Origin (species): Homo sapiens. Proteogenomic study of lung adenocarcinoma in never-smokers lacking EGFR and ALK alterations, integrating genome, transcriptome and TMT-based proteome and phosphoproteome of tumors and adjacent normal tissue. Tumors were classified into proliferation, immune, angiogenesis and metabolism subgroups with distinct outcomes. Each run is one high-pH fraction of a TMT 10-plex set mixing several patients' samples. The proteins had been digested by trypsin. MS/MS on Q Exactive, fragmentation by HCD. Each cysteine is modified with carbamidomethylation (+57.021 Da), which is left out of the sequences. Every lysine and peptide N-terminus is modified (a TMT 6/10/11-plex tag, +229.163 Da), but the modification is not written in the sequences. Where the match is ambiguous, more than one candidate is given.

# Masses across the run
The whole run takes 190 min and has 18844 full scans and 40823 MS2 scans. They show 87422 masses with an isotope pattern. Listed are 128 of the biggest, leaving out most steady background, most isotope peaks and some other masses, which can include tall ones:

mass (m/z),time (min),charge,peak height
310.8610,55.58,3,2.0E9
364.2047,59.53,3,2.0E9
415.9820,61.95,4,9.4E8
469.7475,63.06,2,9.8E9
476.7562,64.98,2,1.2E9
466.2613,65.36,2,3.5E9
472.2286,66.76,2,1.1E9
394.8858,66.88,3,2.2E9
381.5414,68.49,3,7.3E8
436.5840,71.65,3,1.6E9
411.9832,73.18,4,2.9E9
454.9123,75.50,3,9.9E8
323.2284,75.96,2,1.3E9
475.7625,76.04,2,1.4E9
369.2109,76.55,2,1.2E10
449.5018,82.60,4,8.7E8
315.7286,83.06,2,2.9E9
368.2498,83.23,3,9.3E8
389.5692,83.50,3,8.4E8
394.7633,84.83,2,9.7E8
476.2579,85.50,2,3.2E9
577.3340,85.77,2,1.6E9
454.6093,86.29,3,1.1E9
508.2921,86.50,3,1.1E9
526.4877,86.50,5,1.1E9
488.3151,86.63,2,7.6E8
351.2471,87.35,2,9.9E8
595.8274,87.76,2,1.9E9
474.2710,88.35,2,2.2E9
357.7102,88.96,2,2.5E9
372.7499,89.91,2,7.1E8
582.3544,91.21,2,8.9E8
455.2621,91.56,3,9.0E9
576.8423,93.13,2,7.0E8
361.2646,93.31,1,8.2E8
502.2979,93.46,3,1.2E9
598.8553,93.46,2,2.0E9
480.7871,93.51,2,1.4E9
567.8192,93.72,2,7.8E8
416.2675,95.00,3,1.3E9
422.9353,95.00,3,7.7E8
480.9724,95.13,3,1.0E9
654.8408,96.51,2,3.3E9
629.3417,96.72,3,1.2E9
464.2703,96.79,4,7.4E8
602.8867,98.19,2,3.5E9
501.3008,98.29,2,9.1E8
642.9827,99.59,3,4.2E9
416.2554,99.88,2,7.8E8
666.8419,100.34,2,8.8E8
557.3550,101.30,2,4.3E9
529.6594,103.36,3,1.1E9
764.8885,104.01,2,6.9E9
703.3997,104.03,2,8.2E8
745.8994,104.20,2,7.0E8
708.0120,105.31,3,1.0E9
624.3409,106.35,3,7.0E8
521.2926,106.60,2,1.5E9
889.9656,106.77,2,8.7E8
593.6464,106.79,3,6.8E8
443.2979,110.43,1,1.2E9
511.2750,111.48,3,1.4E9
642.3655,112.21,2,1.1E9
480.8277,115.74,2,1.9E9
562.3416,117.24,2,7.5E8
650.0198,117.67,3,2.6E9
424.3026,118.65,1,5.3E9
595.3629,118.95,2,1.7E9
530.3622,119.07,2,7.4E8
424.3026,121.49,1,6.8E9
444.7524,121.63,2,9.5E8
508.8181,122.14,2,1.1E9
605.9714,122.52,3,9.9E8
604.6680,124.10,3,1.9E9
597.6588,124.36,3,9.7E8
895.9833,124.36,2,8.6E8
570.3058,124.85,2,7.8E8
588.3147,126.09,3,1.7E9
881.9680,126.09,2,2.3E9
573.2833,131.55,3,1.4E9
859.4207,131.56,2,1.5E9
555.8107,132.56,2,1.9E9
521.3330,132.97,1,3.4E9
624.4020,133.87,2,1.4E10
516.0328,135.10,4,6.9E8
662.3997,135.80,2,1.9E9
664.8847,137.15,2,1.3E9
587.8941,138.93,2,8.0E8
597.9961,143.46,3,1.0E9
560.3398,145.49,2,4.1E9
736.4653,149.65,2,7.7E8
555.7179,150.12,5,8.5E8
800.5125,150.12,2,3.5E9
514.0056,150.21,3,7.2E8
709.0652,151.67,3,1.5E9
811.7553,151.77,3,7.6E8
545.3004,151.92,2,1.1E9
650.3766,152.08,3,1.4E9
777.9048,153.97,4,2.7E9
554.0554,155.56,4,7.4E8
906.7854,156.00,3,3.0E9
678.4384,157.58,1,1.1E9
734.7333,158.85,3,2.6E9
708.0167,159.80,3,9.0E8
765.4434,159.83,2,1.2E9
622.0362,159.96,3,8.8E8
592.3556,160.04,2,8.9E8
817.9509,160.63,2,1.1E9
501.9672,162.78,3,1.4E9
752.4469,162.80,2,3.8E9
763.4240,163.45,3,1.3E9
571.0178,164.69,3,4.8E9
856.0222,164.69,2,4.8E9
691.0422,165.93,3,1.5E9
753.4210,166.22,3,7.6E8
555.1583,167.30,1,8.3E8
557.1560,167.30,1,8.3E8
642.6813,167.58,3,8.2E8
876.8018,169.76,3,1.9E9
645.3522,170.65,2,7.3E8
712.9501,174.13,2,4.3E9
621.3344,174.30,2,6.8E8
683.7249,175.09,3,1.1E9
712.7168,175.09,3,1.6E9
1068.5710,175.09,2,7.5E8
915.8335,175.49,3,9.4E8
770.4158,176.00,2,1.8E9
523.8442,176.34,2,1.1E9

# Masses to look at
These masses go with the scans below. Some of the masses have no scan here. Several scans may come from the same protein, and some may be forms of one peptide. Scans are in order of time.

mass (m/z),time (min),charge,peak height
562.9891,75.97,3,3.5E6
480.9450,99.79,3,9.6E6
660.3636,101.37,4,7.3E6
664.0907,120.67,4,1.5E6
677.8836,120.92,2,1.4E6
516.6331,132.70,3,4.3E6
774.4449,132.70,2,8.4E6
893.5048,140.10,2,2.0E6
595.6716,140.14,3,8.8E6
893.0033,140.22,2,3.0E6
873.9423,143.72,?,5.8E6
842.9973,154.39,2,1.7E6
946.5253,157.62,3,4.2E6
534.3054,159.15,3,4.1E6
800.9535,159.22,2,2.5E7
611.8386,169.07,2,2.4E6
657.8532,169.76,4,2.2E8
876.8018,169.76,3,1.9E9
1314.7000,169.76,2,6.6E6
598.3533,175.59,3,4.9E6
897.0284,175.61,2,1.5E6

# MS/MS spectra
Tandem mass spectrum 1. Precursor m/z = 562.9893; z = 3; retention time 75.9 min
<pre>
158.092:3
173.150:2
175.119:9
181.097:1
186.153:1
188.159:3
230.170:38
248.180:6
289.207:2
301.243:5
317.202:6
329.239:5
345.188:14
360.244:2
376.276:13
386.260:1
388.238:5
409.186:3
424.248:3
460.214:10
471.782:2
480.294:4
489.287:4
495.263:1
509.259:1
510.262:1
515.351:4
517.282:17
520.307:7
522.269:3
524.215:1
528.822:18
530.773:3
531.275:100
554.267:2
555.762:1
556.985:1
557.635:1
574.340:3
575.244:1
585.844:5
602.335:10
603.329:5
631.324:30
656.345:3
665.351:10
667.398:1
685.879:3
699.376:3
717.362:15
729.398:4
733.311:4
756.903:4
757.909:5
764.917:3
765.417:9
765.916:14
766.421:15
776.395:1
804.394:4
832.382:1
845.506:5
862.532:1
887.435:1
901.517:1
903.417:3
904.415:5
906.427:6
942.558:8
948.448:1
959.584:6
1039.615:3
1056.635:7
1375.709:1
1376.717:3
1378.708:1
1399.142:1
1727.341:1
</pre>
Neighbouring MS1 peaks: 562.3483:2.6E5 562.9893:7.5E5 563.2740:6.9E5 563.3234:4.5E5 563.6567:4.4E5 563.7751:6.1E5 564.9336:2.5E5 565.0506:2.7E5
Rank 1: SAENPPSGSVRK
Estimated confidence: high, 99%
Could also be: -
Fragment ions:
- 376.276: y1
- 862.532: y6
- 959.584: y7
- 480.294: y7^2
- 1056.635: y8
- 528.822: y8^2
- 585.844: y9^2
- 685.879: y11^2
- 317.202: b1
- 388.238: b2
- 517.282: b3
- 631.324: b4
- 656.345: b11^2
- 515.351: y2-17
- 845.506: y6-17
- 942.558: y7-17
- 471.782: y7-17^2
- 1039.615: y8-17
- 520.307: y8-17^2
- 289.207: a1
- 360.244: a2
- 489.287: a3
- 603.329: a4
- 556.985: precursor-18^3
- 230.170: intact tag

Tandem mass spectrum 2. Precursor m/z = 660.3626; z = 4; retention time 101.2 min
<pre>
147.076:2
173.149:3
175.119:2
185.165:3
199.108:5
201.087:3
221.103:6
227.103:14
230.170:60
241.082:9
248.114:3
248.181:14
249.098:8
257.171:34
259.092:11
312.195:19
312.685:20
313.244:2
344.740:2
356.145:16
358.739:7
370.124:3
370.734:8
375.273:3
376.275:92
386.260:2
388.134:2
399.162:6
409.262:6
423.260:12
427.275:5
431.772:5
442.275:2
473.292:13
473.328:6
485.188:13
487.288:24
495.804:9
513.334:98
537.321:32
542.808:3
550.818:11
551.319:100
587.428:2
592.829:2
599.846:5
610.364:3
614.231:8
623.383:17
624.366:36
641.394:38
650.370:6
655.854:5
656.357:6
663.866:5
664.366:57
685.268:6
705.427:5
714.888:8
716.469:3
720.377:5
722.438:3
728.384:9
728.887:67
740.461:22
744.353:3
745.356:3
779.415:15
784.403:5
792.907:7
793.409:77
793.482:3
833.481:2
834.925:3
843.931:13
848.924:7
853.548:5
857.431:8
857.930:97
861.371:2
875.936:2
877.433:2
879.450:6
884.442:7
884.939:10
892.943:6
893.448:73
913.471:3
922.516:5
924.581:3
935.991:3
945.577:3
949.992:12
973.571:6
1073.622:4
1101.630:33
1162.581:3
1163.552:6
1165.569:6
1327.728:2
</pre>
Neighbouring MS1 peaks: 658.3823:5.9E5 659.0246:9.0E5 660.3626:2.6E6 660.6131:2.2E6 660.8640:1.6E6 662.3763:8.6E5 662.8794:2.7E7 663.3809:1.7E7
Rank 1: KEEQQPEEEEALVQHK
Estimated confidence: high, 99%
Could also be: -
Fragment ions:
- 376.275: y1
- 513.334: y2
- 257.171: y2^2
- 641.394: y3
- 740.461: y4
- 370.734: y4^2
- 853.548: y5
- 427.275: y5^2
- 924.581: y6
- 656.357: y9^2
- 587.428: b1
- 716.469: b2
- 358.739: b2^2
- 423.260: b3^2
- 973.571: b4
- 487.288: b4^2
- 1101.630: b5
- 551.319: b5^2
- 599.846: b6^2
- 1327.728: b7
- 664.366: b7^2
- 728.887: b8^2
- 793.409: b9^2
- 857.930: b10^2
- 893.448: b11^2
- 949.992: b12^2
- 623.383: y3-18
- 624.366: y3-17
- 312.685: y3-17^2
- 542.808: b5-17^2
- 720.377: b8-17^2
- 784.403: b9-18^2
- 848.924: b10-18^2
- 884.442: b11-18^2
- 884.939: b11-17^2
- 945.577: a4
- 655.854: precursor-18^4
- 199.108: PE-28 internal
- 201.087: EA internal
- 227.103: PE internal
- 241.082: EE-18 internal
- 259.092: EE internal
- 356.145: PEE internal
- 370.124: EEE-18 internal
- 388.134: EEE internal
- 485.188: PEEE internal
- 614.231: PEEEE internal
- 685.268: PEEEEA internal
- 230.170: intact tag

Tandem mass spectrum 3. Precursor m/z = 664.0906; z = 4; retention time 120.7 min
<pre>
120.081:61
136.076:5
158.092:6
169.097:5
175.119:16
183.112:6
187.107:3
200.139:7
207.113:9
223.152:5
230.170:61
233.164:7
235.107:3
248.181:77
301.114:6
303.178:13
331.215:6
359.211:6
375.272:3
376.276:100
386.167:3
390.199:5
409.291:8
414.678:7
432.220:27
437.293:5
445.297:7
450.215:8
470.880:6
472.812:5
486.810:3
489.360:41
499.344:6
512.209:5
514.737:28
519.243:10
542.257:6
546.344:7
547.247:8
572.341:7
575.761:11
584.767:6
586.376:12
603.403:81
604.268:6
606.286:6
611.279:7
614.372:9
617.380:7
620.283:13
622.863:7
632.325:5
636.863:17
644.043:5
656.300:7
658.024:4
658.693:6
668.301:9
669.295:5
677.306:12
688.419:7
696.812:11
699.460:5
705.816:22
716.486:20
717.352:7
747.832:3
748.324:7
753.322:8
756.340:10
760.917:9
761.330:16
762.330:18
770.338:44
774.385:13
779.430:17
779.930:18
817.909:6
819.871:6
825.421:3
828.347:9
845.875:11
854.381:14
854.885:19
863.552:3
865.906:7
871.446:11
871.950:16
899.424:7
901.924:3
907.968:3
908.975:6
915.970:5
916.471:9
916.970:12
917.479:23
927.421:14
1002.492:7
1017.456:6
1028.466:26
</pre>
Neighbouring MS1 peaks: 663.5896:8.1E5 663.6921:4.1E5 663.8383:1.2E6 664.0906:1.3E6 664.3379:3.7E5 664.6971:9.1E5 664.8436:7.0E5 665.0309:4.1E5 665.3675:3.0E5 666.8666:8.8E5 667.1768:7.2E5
Rank 1: CEHDGVM[+15.9949]TGANGEVSFINIK isolated at M+1
Estimated confidence: medium, 70%
Could also be: CEHDGVM[+15.9949]TGAN[+0.9840]GEVSFINIK, very low, 15%
Either deamidation, or the instrument picked a heavier isotope.
Fragment ions (first sequence):
- 376.276: y1
- 489.360: y2
- 603.403: y3
- 716.486: y4
- 863.552: y5
- 390.199: b1
- 519.243: b2
- 656.300: b3
- 386.167: b4^2
- 828.347: b5
- 414.678: b5^2
- 927.421: b6
- 586.376: y3-17
- 699.460: y4-17
- 753.322: b4-18
- 899.424: a6
- 301.114: NGE internal
- 120.081: imm F
- 230.170: intact tag

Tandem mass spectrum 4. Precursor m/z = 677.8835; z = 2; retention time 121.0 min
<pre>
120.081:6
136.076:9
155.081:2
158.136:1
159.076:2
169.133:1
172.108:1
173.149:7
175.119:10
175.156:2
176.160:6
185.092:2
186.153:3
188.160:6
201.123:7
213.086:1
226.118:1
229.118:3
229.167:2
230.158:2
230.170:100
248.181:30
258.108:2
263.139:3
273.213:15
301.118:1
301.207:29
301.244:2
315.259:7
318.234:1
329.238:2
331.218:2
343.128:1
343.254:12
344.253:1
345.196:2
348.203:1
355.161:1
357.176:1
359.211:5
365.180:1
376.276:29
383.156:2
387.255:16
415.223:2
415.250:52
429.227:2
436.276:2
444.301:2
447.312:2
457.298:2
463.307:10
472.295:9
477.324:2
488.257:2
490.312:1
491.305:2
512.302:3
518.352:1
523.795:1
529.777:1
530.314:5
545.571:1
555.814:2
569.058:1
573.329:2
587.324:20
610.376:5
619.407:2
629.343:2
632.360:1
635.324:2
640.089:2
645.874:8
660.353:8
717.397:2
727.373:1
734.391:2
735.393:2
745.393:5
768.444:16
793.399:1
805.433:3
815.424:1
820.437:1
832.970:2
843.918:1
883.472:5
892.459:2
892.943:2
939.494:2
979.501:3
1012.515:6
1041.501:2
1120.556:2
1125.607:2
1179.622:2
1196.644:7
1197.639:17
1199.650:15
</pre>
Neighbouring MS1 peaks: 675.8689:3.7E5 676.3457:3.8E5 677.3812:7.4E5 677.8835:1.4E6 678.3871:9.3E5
Rank 1: IEDGTFSK
Estimated confidence: high, 98%
Could also be: -
Fragment ions:
- 376.276: y1
- 463.307: y2
- 610.376: y3
- 768.444: y5
- 883.472: y6
- 1012.515: y7
- 343.254: b1
- 472.295: b2
- 587.324: b3
- 745.393: b5
- 892.459: b6
- 979.501: b7
- 315.259: a1
- 444.301: a2
- 717.397: a5
- 120.081: imm F
- 230.170: intact tag

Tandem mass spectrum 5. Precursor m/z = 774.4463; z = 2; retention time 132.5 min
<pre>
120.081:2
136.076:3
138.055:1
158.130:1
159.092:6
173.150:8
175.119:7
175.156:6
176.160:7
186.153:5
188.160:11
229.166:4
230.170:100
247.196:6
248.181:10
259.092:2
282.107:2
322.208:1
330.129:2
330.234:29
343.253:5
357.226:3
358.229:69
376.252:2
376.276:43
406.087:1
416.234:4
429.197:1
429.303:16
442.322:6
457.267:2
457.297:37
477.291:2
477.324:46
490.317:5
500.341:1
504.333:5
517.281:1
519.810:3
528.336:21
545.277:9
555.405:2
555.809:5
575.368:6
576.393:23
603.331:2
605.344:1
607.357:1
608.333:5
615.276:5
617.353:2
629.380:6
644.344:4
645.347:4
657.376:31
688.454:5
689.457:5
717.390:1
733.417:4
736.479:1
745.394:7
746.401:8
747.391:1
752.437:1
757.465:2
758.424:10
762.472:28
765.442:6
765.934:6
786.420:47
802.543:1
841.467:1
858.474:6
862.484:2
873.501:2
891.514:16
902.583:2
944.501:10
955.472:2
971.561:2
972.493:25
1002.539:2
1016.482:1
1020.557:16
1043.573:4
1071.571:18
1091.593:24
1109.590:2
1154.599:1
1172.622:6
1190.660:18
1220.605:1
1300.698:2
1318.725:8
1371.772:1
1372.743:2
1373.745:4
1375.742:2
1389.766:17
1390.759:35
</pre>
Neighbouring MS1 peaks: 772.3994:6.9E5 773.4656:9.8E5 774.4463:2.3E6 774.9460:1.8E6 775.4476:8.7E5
Rank 1: QVAEEWVTK
Estimated confidence: high, 99%
Could also be: -
Fragment ions:
- 376.276: y1
- 477.324: y2
- 576.393: y3
- 762.472: y4
- 891.514: y5
- 1020.557: y6
- 1091.593: y7
- 1190.660: y8
- 358.229: b1
- 457.297: b2
- 528.336: b3
- 657.376: b4
- 786.420: b5
- 972.493: b6
- 1071.571: b7
- 1172.622: b8
- 873.501: y5-18
- 1002.539: y6-18
- 955.472: b6-17
- 1154.599: b8-18
- 330.234: a1
- 429.303: a2
- 500.341: a3
- 629.380: a4
- 758.424: a5
- 944.501: a6
- 1043.573: a7
- 765.442: precursor-18^2
- 765.934: precursor-17^2
- 259.092: EE internal
- 330.129: AEE internal
- 429.197: VAEE internal
- 159.092: imm W
- 230.170: intact tag

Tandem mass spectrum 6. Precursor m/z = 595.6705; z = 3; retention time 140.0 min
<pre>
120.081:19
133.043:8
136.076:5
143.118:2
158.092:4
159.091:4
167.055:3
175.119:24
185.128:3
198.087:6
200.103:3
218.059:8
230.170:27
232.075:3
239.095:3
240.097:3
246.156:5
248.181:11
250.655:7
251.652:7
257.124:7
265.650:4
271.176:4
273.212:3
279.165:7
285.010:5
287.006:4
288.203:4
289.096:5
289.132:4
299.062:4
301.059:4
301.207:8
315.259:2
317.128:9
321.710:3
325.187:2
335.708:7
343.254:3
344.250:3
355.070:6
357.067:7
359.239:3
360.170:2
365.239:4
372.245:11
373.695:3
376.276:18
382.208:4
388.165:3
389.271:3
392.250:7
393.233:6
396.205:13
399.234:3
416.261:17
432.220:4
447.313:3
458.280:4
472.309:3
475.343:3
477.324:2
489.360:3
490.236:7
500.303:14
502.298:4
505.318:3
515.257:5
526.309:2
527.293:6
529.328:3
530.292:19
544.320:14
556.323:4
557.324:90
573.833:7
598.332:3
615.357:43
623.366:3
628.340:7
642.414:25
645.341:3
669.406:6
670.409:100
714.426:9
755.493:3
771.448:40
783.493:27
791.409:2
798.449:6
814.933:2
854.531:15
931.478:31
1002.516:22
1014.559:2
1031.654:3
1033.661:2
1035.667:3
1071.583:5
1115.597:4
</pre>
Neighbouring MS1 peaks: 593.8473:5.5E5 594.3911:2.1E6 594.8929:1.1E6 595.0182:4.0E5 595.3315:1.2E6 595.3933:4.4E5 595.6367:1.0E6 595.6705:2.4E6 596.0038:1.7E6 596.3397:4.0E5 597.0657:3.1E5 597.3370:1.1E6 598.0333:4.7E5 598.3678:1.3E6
Rank 1: AAQGLLACGVAQGALR
Estimated confidence: high, 99%
Could also be: -
Fragment ions:
- 175.119: y1
- 288.203: y2
- 359.239: y3
- 416.261: y4
- 544.320: y5
- 615.357: y6
- 714.426: y7
- 771.448: y8
- 931.478: y9
- 1002.516: y10
- 1115.597: y11
- 301.207: b1
- 372.245: b2
- 500.303: b3
- 557.324: b4
- 670.409: b5
- 783.493: b6
- 854.531: b7
- 1014.559: b8
- 1071.583: b9
- 158.092: y1-17
- 271.176: y2-17
- 399.234: y4-17
- 527.293: y5-17
- 598.332: y6-17
- 273.212: a1
- 344.250: a2
- 472.309: a3
- 529.328: a4
- 642.414: a5
- 755.493: a6
- 185.128: LA internal
- 200.103: AQ internal
- 218.059: CG internal
- 232.075: AC internal
- 257.124: AQG internal
- 289.096: ACG internal
- 317.128: CGV internal
- 388.165: ACGV internal
- 133.043: imm C(cam)
- 230.170: intact tag

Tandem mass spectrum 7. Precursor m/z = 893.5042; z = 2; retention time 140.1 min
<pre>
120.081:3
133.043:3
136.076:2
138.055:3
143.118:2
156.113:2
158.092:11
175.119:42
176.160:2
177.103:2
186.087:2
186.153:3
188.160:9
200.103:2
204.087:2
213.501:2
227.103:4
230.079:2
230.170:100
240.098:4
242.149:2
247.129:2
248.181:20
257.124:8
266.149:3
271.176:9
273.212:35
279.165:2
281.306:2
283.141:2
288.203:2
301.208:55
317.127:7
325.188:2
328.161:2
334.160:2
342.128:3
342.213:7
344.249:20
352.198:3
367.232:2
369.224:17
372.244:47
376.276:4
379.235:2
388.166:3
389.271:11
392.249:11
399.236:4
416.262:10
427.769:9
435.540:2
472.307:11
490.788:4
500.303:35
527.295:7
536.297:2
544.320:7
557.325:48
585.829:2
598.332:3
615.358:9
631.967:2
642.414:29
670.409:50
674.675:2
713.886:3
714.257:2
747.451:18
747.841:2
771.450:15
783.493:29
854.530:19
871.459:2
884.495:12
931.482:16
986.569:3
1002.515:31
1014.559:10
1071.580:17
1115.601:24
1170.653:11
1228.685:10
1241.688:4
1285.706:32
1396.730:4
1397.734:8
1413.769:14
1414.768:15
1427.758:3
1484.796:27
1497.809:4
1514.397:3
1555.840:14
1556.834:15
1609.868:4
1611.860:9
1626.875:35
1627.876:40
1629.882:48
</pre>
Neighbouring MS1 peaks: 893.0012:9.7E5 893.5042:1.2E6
Rank 1: AAQGLLACGVAQGALR isolated at M+1
Estimated confidence: high, 99%
Could also be: -
Fragment ions:
- 175.119: y1
- 288.203: y2
- 416.262: y4
- 544.320: y5
- 615.358: y6
- 771.450: y8
- 931.482: y9
- 1002.515: y10
- 1115.601: y11
- 1228.685: y12
- 1285.706: y13
- 1413.769: y14
- 1484.796: y15
- 301.208: b1
- 372.244: b2
- 500.303: b3
- 557.325: b4
- 670.409: b5
- 783.493: b6
- 854.530: b7
- 1014.559: b8
- 1071.580: b9
- 1170.653: b10
- 1241.688: b11
- 1497.809: b14
- 158.092: y1-17
- 271.176: y2-17
- 342.213: y3-17
- 399.236: y4-17
- 527.295: y5-17
- 598.332: y6-17
- 1396.730: y14-17
- 273.212: a1
- 344.249: a2
- 472.307: a3
- 642.414: a5
- 986.569: a8
- 884.495: precursor-17^2
- 186.087: QG internal
- 200.103: AQ internal
- 242.149: GAL internal
- 257.124: AQG internal
- 317.127: CGV internal
- 328.161: AQGA internal
- 388.166: ACGV internal
- 133.043: imm C(cam)
- 230.170: intact tag
- 1397.734: y14-17+i
- 1414.768: y14+i

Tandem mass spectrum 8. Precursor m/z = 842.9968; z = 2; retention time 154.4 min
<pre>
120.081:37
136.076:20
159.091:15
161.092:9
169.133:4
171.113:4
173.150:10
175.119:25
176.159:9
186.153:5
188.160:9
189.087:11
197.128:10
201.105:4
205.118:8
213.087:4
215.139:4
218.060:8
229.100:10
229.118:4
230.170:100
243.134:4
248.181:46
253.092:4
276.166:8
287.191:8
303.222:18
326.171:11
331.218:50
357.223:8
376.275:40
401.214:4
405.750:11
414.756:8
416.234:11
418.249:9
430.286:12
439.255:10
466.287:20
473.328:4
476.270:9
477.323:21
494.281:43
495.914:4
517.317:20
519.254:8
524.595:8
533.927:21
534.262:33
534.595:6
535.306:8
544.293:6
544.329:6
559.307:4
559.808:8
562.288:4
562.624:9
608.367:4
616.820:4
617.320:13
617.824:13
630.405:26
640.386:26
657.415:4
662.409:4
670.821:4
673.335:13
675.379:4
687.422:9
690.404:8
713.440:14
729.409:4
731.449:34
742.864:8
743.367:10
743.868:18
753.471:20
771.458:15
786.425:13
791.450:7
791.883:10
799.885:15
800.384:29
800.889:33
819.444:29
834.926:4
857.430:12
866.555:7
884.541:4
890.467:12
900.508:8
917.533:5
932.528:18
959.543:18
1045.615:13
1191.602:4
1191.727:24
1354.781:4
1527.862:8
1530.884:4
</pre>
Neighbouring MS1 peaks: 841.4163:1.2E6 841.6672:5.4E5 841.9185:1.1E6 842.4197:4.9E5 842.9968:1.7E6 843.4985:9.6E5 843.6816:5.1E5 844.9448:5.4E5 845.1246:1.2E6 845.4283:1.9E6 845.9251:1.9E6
Rank 1: TYPVEILYTK
Estimated confidence: high, 99%
Could also be: -
Fragment ions:
- 376.275: y1
- 477.323: y2
- 640.386: y3
- 753.471: y4
- 866.555: y5
- 1191.727: y8
- 1354.781: y9
- 331.218: b1
- 494.281: b2
- 690.404: b4
- 819.444: b5
- 932.528: b6
- 1045.615: b7
- 476.270: b2-18
- 303.222: a1
- 466.287: a2
- 662.409: a4
- 791.450: a5
- 326.171: PVE internal
- 439.255: PVEI internal
- 136.076: imm Y
- 230.170: intact tag

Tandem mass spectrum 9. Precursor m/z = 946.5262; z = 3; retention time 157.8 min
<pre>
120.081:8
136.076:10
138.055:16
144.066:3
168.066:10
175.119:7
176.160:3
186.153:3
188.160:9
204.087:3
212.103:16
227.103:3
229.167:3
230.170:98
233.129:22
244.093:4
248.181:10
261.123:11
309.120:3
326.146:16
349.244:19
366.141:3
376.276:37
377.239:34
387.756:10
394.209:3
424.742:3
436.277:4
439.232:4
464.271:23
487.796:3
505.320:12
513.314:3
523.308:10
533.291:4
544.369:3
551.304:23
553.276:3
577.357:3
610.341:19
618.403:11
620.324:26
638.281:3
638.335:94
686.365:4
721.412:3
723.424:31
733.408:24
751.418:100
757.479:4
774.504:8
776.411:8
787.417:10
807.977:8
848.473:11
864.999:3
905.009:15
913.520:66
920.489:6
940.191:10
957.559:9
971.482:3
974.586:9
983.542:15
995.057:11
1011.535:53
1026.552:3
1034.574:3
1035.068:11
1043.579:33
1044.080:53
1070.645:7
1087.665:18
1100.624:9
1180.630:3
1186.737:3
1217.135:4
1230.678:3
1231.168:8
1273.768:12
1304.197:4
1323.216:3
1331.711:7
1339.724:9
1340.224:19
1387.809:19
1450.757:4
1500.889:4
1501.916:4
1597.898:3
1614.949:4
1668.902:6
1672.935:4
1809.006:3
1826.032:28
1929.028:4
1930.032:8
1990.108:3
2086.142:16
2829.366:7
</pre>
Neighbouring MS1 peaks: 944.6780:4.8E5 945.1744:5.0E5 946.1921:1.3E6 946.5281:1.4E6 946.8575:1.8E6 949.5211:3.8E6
Rank 1: FSSSLPYPNNLNSVLAERLEK isolated at M+1
Estimated confidence: high, 99%
Could also be: -
Fragment ions:
- 376.276: y1
- 505.320: y2
- 618.403: y3
- 774.504: y4
- 387.756: y4^2
- 974.586: y6
- 487.796: y6^2
- 1087.665: y7
- 1186.737: y8
- 1273.768: y9
- 1387.809: y10
- 1500.889: y11
- 1614.949: y12
- 807.977: y12^2
- 864.999: y13^2
- 1826.032: y14
- 913.520: y14^2
- 995.057: y15^2
- 2086.142: y16
- 1043.579: y16^2
- 1230.678: y20^2
- 377.239: b1
- 464.271: b2
- 551.304: b3
- 638.335: b4
- 751.418: b5
- 848.473: b6
- 1011.535: b7
- 757.479: y4-17
- 957.559: y6-17
- 1070.645: y7-17
- 1597.898: y12-17
- 1809.006: y14-17
- 905.009: y14-17^2
- 1034.574: y16-18^2
- 1035.068: y16-17^2
- 533.291: b3-18
- 620.324: b4-18
- 733.408: b5-18
- 349.244: a1
- 436.277: a2
- 523.308: a3
- 610.341: a4
- 723.424: a5
- 983.542: a7
- 940.191: precursor-18^3
- 212.103: PN internal
- 233.129: PY-28 internal
- 261.123: PY internal
- 326.146: PNN internal
- 439.232: PNNL internal
- 553.276: PNNLN internal
- 120.081: imm F
- 136.076: imm Y
- 230.170: intact tag
- 1044.080: y16^2+i

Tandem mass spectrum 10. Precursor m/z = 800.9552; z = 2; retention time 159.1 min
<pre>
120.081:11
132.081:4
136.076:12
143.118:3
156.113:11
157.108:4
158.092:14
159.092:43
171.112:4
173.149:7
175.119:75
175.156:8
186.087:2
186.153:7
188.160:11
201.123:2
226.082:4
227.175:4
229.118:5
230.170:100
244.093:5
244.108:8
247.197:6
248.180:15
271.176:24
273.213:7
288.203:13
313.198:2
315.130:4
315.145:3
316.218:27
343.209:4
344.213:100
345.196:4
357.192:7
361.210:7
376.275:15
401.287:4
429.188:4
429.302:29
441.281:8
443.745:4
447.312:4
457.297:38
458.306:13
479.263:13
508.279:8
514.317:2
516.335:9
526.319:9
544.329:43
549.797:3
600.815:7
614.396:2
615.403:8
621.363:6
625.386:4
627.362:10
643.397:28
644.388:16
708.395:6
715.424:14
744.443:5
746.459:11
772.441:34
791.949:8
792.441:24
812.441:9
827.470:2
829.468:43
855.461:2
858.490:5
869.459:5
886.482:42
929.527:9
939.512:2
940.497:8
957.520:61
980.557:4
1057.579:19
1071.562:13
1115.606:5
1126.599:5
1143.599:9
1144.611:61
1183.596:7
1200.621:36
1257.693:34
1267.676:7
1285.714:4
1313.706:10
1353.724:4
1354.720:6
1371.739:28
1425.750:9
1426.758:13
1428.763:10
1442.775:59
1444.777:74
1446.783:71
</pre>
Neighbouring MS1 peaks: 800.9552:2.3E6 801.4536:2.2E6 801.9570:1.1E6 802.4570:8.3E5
Rank 1: NLSVENAWGILR
Estimated confidence: high, 99%
Could also be: -
Fragment ions:
- 175.119: y1
- 288.203: y2
- 401.287: y3
- 458.306: y4
- 644.388: y5
- 715.424: y6
- 829.468: y7
- 1057.579: y9
- 1144.611: y10
- 1257.693: y11
- 344.213: b1
- 457.297: b2
- 544.329: b3
- 643.397: b4
- 772.441: b5
- 886.482: b6
- 957.520: b7
- 1143.599: b8
- 1200.621: b9
- 1313.706: b10
- 157.108: y1-18
- 158.092: y1-17
- 271.176: y2-17
- 441.281: y4-17
- 627.362: y5-17
- 812.441: y7-17
- 1126.599: y10-18
- 526.319: b3-18
- 625.386: b4-18
- 869.459: b6-17
- 939.512: b7-18
- 940.497: b7-17
- 1183.596: b9-17
- 316.218: a1
- 429.302: a2
- 516.335: a3
- 615.403: a4
- 744.443: a5
- 858.490: a6
- 929.527: a7
- 1115.606: a8
- 1285.714: a10
- 791.949: precursor-18^2
- 792.441: precursor-17^2
- 143.118: GI-28 internal
- 171.112: GI internal
- 186.087: NA internal
- 201.123: LS internal
- 226.082: EN-18 internal
- 227.175: IL internal
- 229.118: VE internal
- 244.093: EN internal
- 244.108: WG internal
- 315.130: ENA internal
- 315.145: AWG internal
- 357.192: WGI internal
- 429.188: NAWG internal
- 159.092: imm W
- 230.170: intact tag

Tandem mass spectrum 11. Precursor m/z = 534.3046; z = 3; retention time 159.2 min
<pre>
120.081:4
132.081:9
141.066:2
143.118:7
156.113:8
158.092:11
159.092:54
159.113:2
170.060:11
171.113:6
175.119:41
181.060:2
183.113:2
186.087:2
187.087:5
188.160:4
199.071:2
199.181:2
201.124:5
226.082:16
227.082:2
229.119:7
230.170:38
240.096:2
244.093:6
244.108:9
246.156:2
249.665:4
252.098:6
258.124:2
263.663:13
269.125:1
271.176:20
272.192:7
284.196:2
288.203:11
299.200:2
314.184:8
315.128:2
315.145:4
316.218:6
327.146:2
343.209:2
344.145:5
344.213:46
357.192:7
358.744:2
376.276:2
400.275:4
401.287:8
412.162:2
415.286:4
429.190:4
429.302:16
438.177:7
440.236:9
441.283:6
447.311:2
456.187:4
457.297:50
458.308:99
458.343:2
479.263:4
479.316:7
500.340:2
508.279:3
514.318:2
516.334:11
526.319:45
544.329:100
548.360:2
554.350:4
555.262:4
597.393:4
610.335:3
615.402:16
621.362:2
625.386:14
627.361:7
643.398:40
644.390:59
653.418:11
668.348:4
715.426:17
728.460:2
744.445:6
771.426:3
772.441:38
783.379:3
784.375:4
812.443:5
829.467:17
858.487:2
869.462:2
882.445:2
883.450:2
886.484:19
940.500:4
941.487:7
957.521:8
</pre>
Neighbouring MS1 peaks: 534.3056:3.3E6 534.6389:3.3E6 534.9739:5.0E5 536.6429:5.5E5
Same neutral mass as scan 10, in a different charge state and at about the same time. Recurring here: scan 10's b7, y1, y2, y3, y4, y5, y6 and y7.
Rank 1: NLSVENAWGILR
Estimated confidence: high, 99%
Could also be: -
Fragment ions:
- 175.119: y1
- 288.203: y2
- 401.287: y3
- 458.308: y4
- 644.390: y5
- 715.426: y6
- 829.467: y7
- 344.213: b1
- 457.297: b2
- 544.329: b3
- 643.398: b4
- 772.441: b5
- 886.484: b6
- 957.521: b7
- 158.092: y1-17
- 271.176: y2-17
- 441.283: y4-17
- 627.361: y5-17
- 314.184: y5-17^2
- 812.443: y7-17
- 941.487: y8-17
- 526.319: b3-18
- 625.386: b4-18
- 869.462: b6-17
- 940.500: b7-17
- 316.218: a1
- 429.302: a2
- 516.334: a3
- 615.402: a4
- 744.445: a5
- 858.487: a6
- 143.118: GI-28 internal
- 171.113: GI internal
- 183.113: LS-18 internal
- 186.087: NA internal
- 201.124: LS internal
- 226.082: EN-18 internal
- 229.119: VE internal
- 244.093: EN internal
- 244.108: WG internal
- 258.124: AW internal
- 284.196: GIL internal
- 315.128: ENA internal
- 315.145: AWG internal
- 357.192: WGI internal
- 429.190: NAWG internal
- 159.092: imm W
- 230.170: intact tag

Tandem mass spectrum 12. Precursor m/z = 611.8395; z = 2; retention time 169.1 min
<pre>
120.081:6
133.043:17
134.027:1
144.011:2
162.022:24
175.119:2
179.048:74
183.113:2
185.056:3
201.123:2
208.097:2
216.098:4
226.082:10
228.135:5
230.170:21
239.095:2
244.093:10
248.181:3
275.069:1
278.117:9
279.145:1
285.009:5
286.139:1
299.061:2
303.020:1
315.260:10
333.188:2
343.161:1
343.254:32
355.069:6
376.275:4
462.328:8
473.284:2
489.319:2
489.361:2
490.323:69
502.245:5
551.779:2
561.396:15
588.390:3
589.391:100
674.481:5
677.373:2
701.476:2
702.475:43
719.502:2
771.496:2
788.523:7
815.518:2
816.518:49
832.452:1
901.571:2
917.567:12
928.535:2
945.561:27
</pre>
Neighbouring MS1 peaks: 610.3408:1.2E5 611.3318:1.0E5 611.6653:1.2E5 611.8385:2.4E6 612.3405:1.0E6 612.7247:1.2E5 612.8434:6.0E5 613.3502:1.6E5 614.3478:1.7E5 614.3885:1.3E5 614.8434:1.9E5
Rank 1: LFVINEVC
Estimated confidence: high, 99%
Could also be: -
Fragment ions:
- 179.048: y1
- 278.117: y2
- 343.254: b1
- 490.323: b2
- 589.391: b3
- 702.475: b4
- 816.518: b5
- 945.561: b6
- 928.535: b6-17
- 315.260: a1
- 462.328: a2
- 561.396: a3
- 674.481: a4
- 788.523: a5
- 917.567: a6
- 216.098: NE-28 internal
- 226.082: NE-18 internal
- 228.135: IN internal
- 244.093: NE internal
- 343.161: NEV internal
- 120.081: imm F
- 133.043: imm C(cam)
- 230.170: intact tag

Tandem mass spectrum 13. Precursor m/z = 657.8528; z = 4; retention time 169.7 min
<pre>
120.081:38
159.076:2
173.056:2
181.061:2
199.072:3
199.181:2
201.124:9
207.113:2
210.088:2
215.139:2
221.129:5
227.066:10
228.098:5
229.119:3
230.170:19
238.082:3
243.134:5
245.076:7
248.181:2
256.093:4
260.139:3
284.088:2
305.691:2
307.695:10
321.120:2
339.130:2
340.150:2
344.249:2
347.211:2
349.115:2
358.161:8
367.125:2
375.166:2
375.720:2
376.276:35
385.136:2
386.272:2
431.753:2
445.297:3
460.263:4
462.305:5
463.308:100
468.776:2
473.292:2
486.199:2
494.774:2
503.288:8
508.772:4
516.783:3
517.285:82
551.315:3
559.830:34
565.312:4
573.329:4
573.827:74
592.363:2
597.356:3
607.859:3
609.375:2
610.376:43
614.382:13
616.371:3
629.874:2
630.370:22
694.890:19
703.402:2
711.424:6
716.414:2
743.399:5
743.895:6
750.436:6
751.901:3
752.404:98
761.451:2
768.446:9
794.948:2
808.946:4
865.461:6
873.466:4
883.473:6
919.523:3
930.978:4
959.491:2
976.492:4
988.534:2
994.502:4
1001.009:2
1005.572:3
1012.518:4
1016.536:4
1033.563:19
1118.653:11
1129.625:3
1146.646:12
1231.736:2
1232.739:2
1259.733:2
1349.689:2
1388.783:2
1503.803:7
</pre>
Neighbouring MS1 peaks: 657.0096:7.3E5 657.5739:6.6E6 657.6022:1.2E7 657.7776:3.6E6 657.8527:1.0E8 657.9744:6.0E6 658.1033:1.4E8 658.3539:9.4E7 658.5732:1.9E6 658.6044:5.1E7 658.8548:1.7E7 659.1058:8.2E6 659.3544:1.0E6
Compared with scan 4, the neutral mass is about 1273.63 Da heavier. Recurring here: scan 4's y1, y2, y3, y5, y6 and y7.
Rank 1: RLDFTGNLIEDIEDGTFSK
Estimated confidence: high, 99%
Could also be: -
Fragment ions:
- 376.276: y1
- 463.308: y2
- 610.376: y3
- 305.691: y3^2
- 711.424: y4
- 768.446: y5
- 883.473: y6
- 1012.518: y7
- 386.272: b1
- 614.382: b3
- 307.695: b3^2
- 761.451: b4
- 431.753: b5^2
- 919.523: b6
- 460.263: b6^2
- 1033.563: b7
- 517.285: b7^2
- 1146.646: b8
- 573.827: b8^2
- 1259.733: b9
- 630.370: b9^2
- 1388.783: b10
- 694.890: b10^2
- 1503.803: b11
- 752.404: b11^2
- 808.946: b12^2
- 873.466: b13^2
- 930.978: b14^2
- 959.491: b15^2
- 445.297: y2-18
- 592.363: y3-18
- 347.211: y4-18^2
- 750.436: y5-18
- 375.720: y5-18^2
- 865.461: y6-18
- 994.502: y7-18
- 597.356: b3-17
- 1016.536: b7-17
- 508.772: b7-17^2
- 1129.625: b8-17
- 565.312: b8-17^2
- 743.399: b11-18^2
- 743.895: b11-17^2
- 1001.009: b16-18^2
- 1005.572: a7
- 1118.653: a8
- 1231.736: a9
- 159.076: TG internal
- 173.056: DG internal
- 201.124: LD-28 internal
- 215.139: IE-28 internal
- 227.066: ED-18 internal
- 229.119: LD internal
- 243.134: IE internal
- 245.076: ED internal
- 340.150: IED-18 internal
- 358.161: IED internal
- 120.081: imm F
- 230.170: intact tag
- 1232.739: a9+i

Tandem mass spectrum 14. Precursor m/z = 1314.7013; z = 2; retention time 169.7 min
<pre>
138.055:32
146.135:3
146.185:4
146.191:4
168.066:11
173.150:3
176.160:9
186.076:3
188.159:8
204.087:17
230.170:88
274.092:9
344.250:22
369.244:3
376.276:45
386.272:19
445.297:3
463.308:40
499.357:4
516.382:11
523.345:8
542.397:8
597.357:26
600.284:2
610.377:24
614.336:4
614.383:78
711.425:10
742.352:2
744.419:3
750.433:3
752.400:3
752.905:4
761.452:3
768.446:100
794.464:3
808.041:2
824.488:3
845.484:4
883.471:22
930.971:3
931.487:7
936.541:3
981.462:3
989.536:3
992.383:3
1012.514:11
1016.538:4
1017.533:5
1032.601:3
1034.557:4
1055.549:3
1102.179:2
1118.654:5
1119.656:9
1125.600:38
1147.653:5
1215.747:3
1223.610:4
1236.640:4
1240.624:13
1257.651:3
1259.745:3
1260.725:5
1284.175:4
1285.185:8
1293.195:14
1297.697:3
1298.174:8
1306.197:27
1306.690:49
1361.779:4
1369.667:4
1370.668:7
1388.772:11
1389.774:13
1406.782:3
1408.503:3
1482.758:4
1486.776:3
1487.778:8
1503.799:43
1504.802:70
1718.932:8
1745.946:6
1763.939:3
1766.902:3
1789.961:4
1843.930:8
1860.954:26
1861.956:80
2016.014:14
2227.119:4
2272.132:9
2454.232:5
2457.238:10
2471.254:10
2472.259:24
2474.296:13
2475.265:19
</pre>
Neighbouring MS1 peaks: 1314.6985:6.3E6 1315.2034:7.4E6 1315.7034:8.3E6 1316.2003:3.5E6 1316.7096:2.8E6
The same neutral mass as scan 13, at another charge and at about the same time. Shared peaks include that scan's b14^2, y1, y2, y3, y4, y5, y6 and y7.
Rank 1: RLDFTGNLIEDIEDGTFSK
Estimated confidence: high, 99%
Could also be: -
Fragment ions:
- 376.276: y1
- 463.308: y2
- 610.377: y3
- 711.425: y4
- 768.446: y5
- 883.471: y6
- 1012.514: y7
- 1125.600: y8
- 1240.624: y9
- 1369.667: y10
- 1482.758: y11
- 1766.902: y14
- 386.272: b1
- 499.357: b2
- 614.383: b3
- 761.452: b4
- 1388.772: b10
- 1503.799: b11
- 752.400: b11^2
- 1745.946: b13
- 1860.954: b14
- 930.971: b14^2
- 445.297: y2-18
- 750.433: y5-18
- 1223.610: y9-17
- 597.357: b3-17
- 744.419: b4-17
- 1016.538: b7-17
- 1486.776: b11-17
- 1843.930: b14-17
- 1306.197: precursor-17^2
- 230.170: intact tag
- 752.905: b11^2+i
- 1017.533: b7-17+i
- 1306.690: precursor-17^2+i
- 1389.774: b10+i
- 1504.802: b11+i

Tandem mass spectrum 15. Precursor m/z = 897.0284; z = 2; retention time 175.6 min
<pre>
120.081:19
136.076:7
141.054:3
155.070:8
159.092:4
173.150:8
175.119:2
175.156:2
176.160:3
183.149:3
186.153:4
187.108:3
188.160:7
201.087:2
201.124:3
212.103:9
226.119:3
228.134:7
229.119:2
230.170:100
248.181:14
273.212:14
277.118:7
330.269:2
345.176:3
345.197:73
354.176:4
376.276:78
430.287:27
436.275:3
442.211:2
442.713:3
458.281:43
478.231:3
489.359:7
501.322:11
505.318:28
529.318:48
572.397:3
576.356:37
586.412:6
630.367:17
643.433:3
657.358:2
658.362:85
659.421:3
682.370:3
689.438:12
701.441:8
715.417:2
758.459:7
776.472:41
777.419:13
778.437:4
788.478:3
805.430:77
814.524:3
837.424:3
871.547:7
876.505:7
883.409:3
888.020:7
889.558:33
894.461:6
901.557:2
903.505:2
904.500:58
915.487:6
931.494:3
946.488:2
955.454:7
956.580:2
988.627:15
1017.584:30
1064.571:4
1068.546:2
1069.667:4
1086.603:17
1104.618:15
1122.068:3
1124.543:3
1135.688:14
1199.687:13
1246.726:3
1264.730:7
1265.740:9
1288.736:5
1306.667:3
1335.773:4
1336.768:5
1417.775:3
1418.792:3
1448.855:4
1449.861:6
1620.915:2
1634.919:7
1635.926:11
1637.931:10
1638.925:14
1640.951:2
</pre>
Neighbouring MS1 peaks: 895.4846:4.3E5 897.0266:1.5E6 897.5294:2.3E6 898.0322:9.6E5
Rank 1: DLAEFVISLAEK
Estimated confidence: high, 99%
Could also be: -
Fragment ions:
- 376.276: y1
- 505.318: y2
- 576.356: y3
- 689.438: y4
- 776.472: y5
- 889.558: y6
- 988.627: y7
- 1135.688: y8
- 1264.730: y9
- 1335.773: y10
- 1448.855: y11
- 345.197: b1
- 458.281: b2
- 529.318: b3
- 658.362: b4
- 805.430: b5
- 904.500: b6
- 1017.584: b7
- 1104.618: b8
- 1288.736: b10
- 1417.775: b11
- 758.459: y5-18
- 871.547: y6-18
- 436.275: y6-18^2
- 1246.726: y9-18
- 1086.603: b8-18
- 1199.687: b9-18
- 430.287: a2
- 501.322: a3
- 630.367: a4
- 876.505: a6
- 888.020: precursor-18^2
- 201.087: AE internal
- 201.124: IS internal
- 277.118: EF internal
- 120.081: imm F
- 230.170: intact tag
- 1265.740: y9+i
- 1336.768: y10+i
- 1449.861: y11+i

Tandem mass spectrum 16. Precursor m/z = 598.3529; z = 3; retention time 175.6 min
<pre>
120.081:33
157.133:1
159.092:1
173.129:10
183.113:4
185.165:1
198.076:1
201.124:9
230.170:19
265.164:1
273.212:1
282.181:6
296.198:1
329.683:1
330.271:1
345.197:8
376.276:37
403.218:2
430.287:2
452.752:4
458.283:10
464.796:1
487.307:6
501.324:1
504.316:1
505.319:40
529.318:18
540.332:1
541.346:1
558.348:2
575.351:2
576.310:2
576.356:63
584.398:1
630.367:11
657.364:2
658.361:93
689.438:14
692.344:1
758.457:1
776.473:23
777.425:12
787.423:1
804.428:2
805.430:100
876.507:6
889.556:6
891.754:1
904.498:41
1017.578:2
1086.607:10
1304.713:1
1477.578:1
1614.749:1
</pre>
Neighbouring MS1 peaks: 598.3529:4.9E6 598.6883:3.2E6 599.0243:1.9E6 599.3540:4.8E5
Same neutral mass as scan 15, at another charge and at about the same time. Shared peaks include scan 15's b6, b7, y1, y2, y3, y4, y5 and y6.
Rank 1: DLAEFVISLAEK
Estimated confidence: high, 99%
Could also be: -
Fragment ions:
- 376.276: y1
- 505.319: y2
- 576.356: y3
- 689.438: y4
- 776.473: y5
- 889.556: y6
- 345.197: b1
- 458.283: b2
- 529.318: b3
- 658.361: b4
- 805.430: b5
- 904.498: b6
- 1017.578: b7
- 487.307: y2-18
- 558.348: y3-18
- 758.457: y5-18
- 787.423: b5-18
- 1086.607: b8-18
- 430.287: a2
- 501.324: a3
- 630.367: a4
- 876.507: a6
- 173.129: IS-28 internal
- 183.113: IS-18 internal
- 201.124: IS internal
- 120.081: imm F
- 230.170: intact tag

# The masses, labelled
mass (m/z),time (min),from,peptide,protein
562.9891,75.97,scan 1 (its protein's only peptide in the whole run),SAENPPSGSVRK,MORF4L2 (rests on one peptide)
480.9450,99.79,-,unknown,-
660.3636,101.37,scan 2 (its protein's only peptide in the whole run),KEEQQPEEEEALVQHK,WDR91 (rests on one peptide)
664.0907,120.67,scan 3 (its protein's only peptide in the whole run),CEHDGVM[+15.9949]TGANGEVSFINIK isolated at M+1 (uncertain),EIF3D (rests on one peptide)
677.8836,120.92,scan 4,IEDGTFSK,OGN
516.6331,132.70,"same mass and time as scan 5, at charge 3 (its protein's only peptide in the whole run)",QVAEEWVTK,NPL (rests on one peptide)
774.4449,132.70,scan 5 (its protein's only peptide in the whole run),QVAEEWVTK,NPL (rests on one peptide)
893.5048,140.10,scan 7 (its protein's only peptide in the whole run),AAQGLLACGVAQGALR isolated at M+1,PGLYRP1 (rests on one peptide)
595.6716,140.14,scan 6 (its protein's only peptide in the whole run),AAQGLLACGVAQGALR,PGLYRP1 (rests on one peptide)
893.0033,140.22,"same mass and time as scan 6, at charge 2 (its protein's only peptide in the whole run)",AAQGLLACGVAQGALR,PGLYRP1 (rests on one peptide)
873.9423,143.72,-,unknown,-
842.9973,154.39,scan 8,TYPVEILYTK,DHX8
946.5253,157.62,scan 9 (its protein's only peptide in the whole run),FSSSLPYPNNLNSVLAERLEK isolated at M+1,IKBKB (rests on one peptide)
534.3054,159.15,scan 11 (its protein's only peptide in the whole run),NLSVENAWGILR,EIF3D (rests on one peptide)
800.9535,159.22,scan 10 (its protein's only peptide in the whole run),NLSVENAWGILR,EIF3D (rests on one peptide)
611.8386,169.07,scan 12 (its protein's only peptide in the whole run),LFVINEVC,BRIX1 (rests on one peptide)
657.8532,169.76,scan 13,RLDFTGNLIEDIEDGTFSK,OGN
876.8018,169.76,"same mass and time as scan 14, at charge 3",RLDFTGNLIEDIEDGTFSK,OGN
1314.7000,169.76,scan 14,RLDFTGNLIEDIEDGTFSK,OGN
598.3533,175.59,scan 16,DLAEFVISLAEK,DHX8
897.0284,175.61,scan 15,DLAEFVISLAEK,DHX8

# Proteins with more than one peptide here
- Scans 3, 10 and 11: 2 peptides of Eukaryotic translation initiation factor 3 subunit D (EIF3D, O15371). These scans cover residues 375-394 and 481-492 of its 548 residues.
- Scans 4, 13 and 14: 2 peptides of Mimecan (OGN, P20774). These scans cover residues 147-165 of its 298 residues.
- Scans 8, 15 and 16: 2 peptides of ATP-dependent RNA helicase DHX8 (DHX8, Q14562). These scans cover residues 48-59 and 741-750 of its 1220 residues.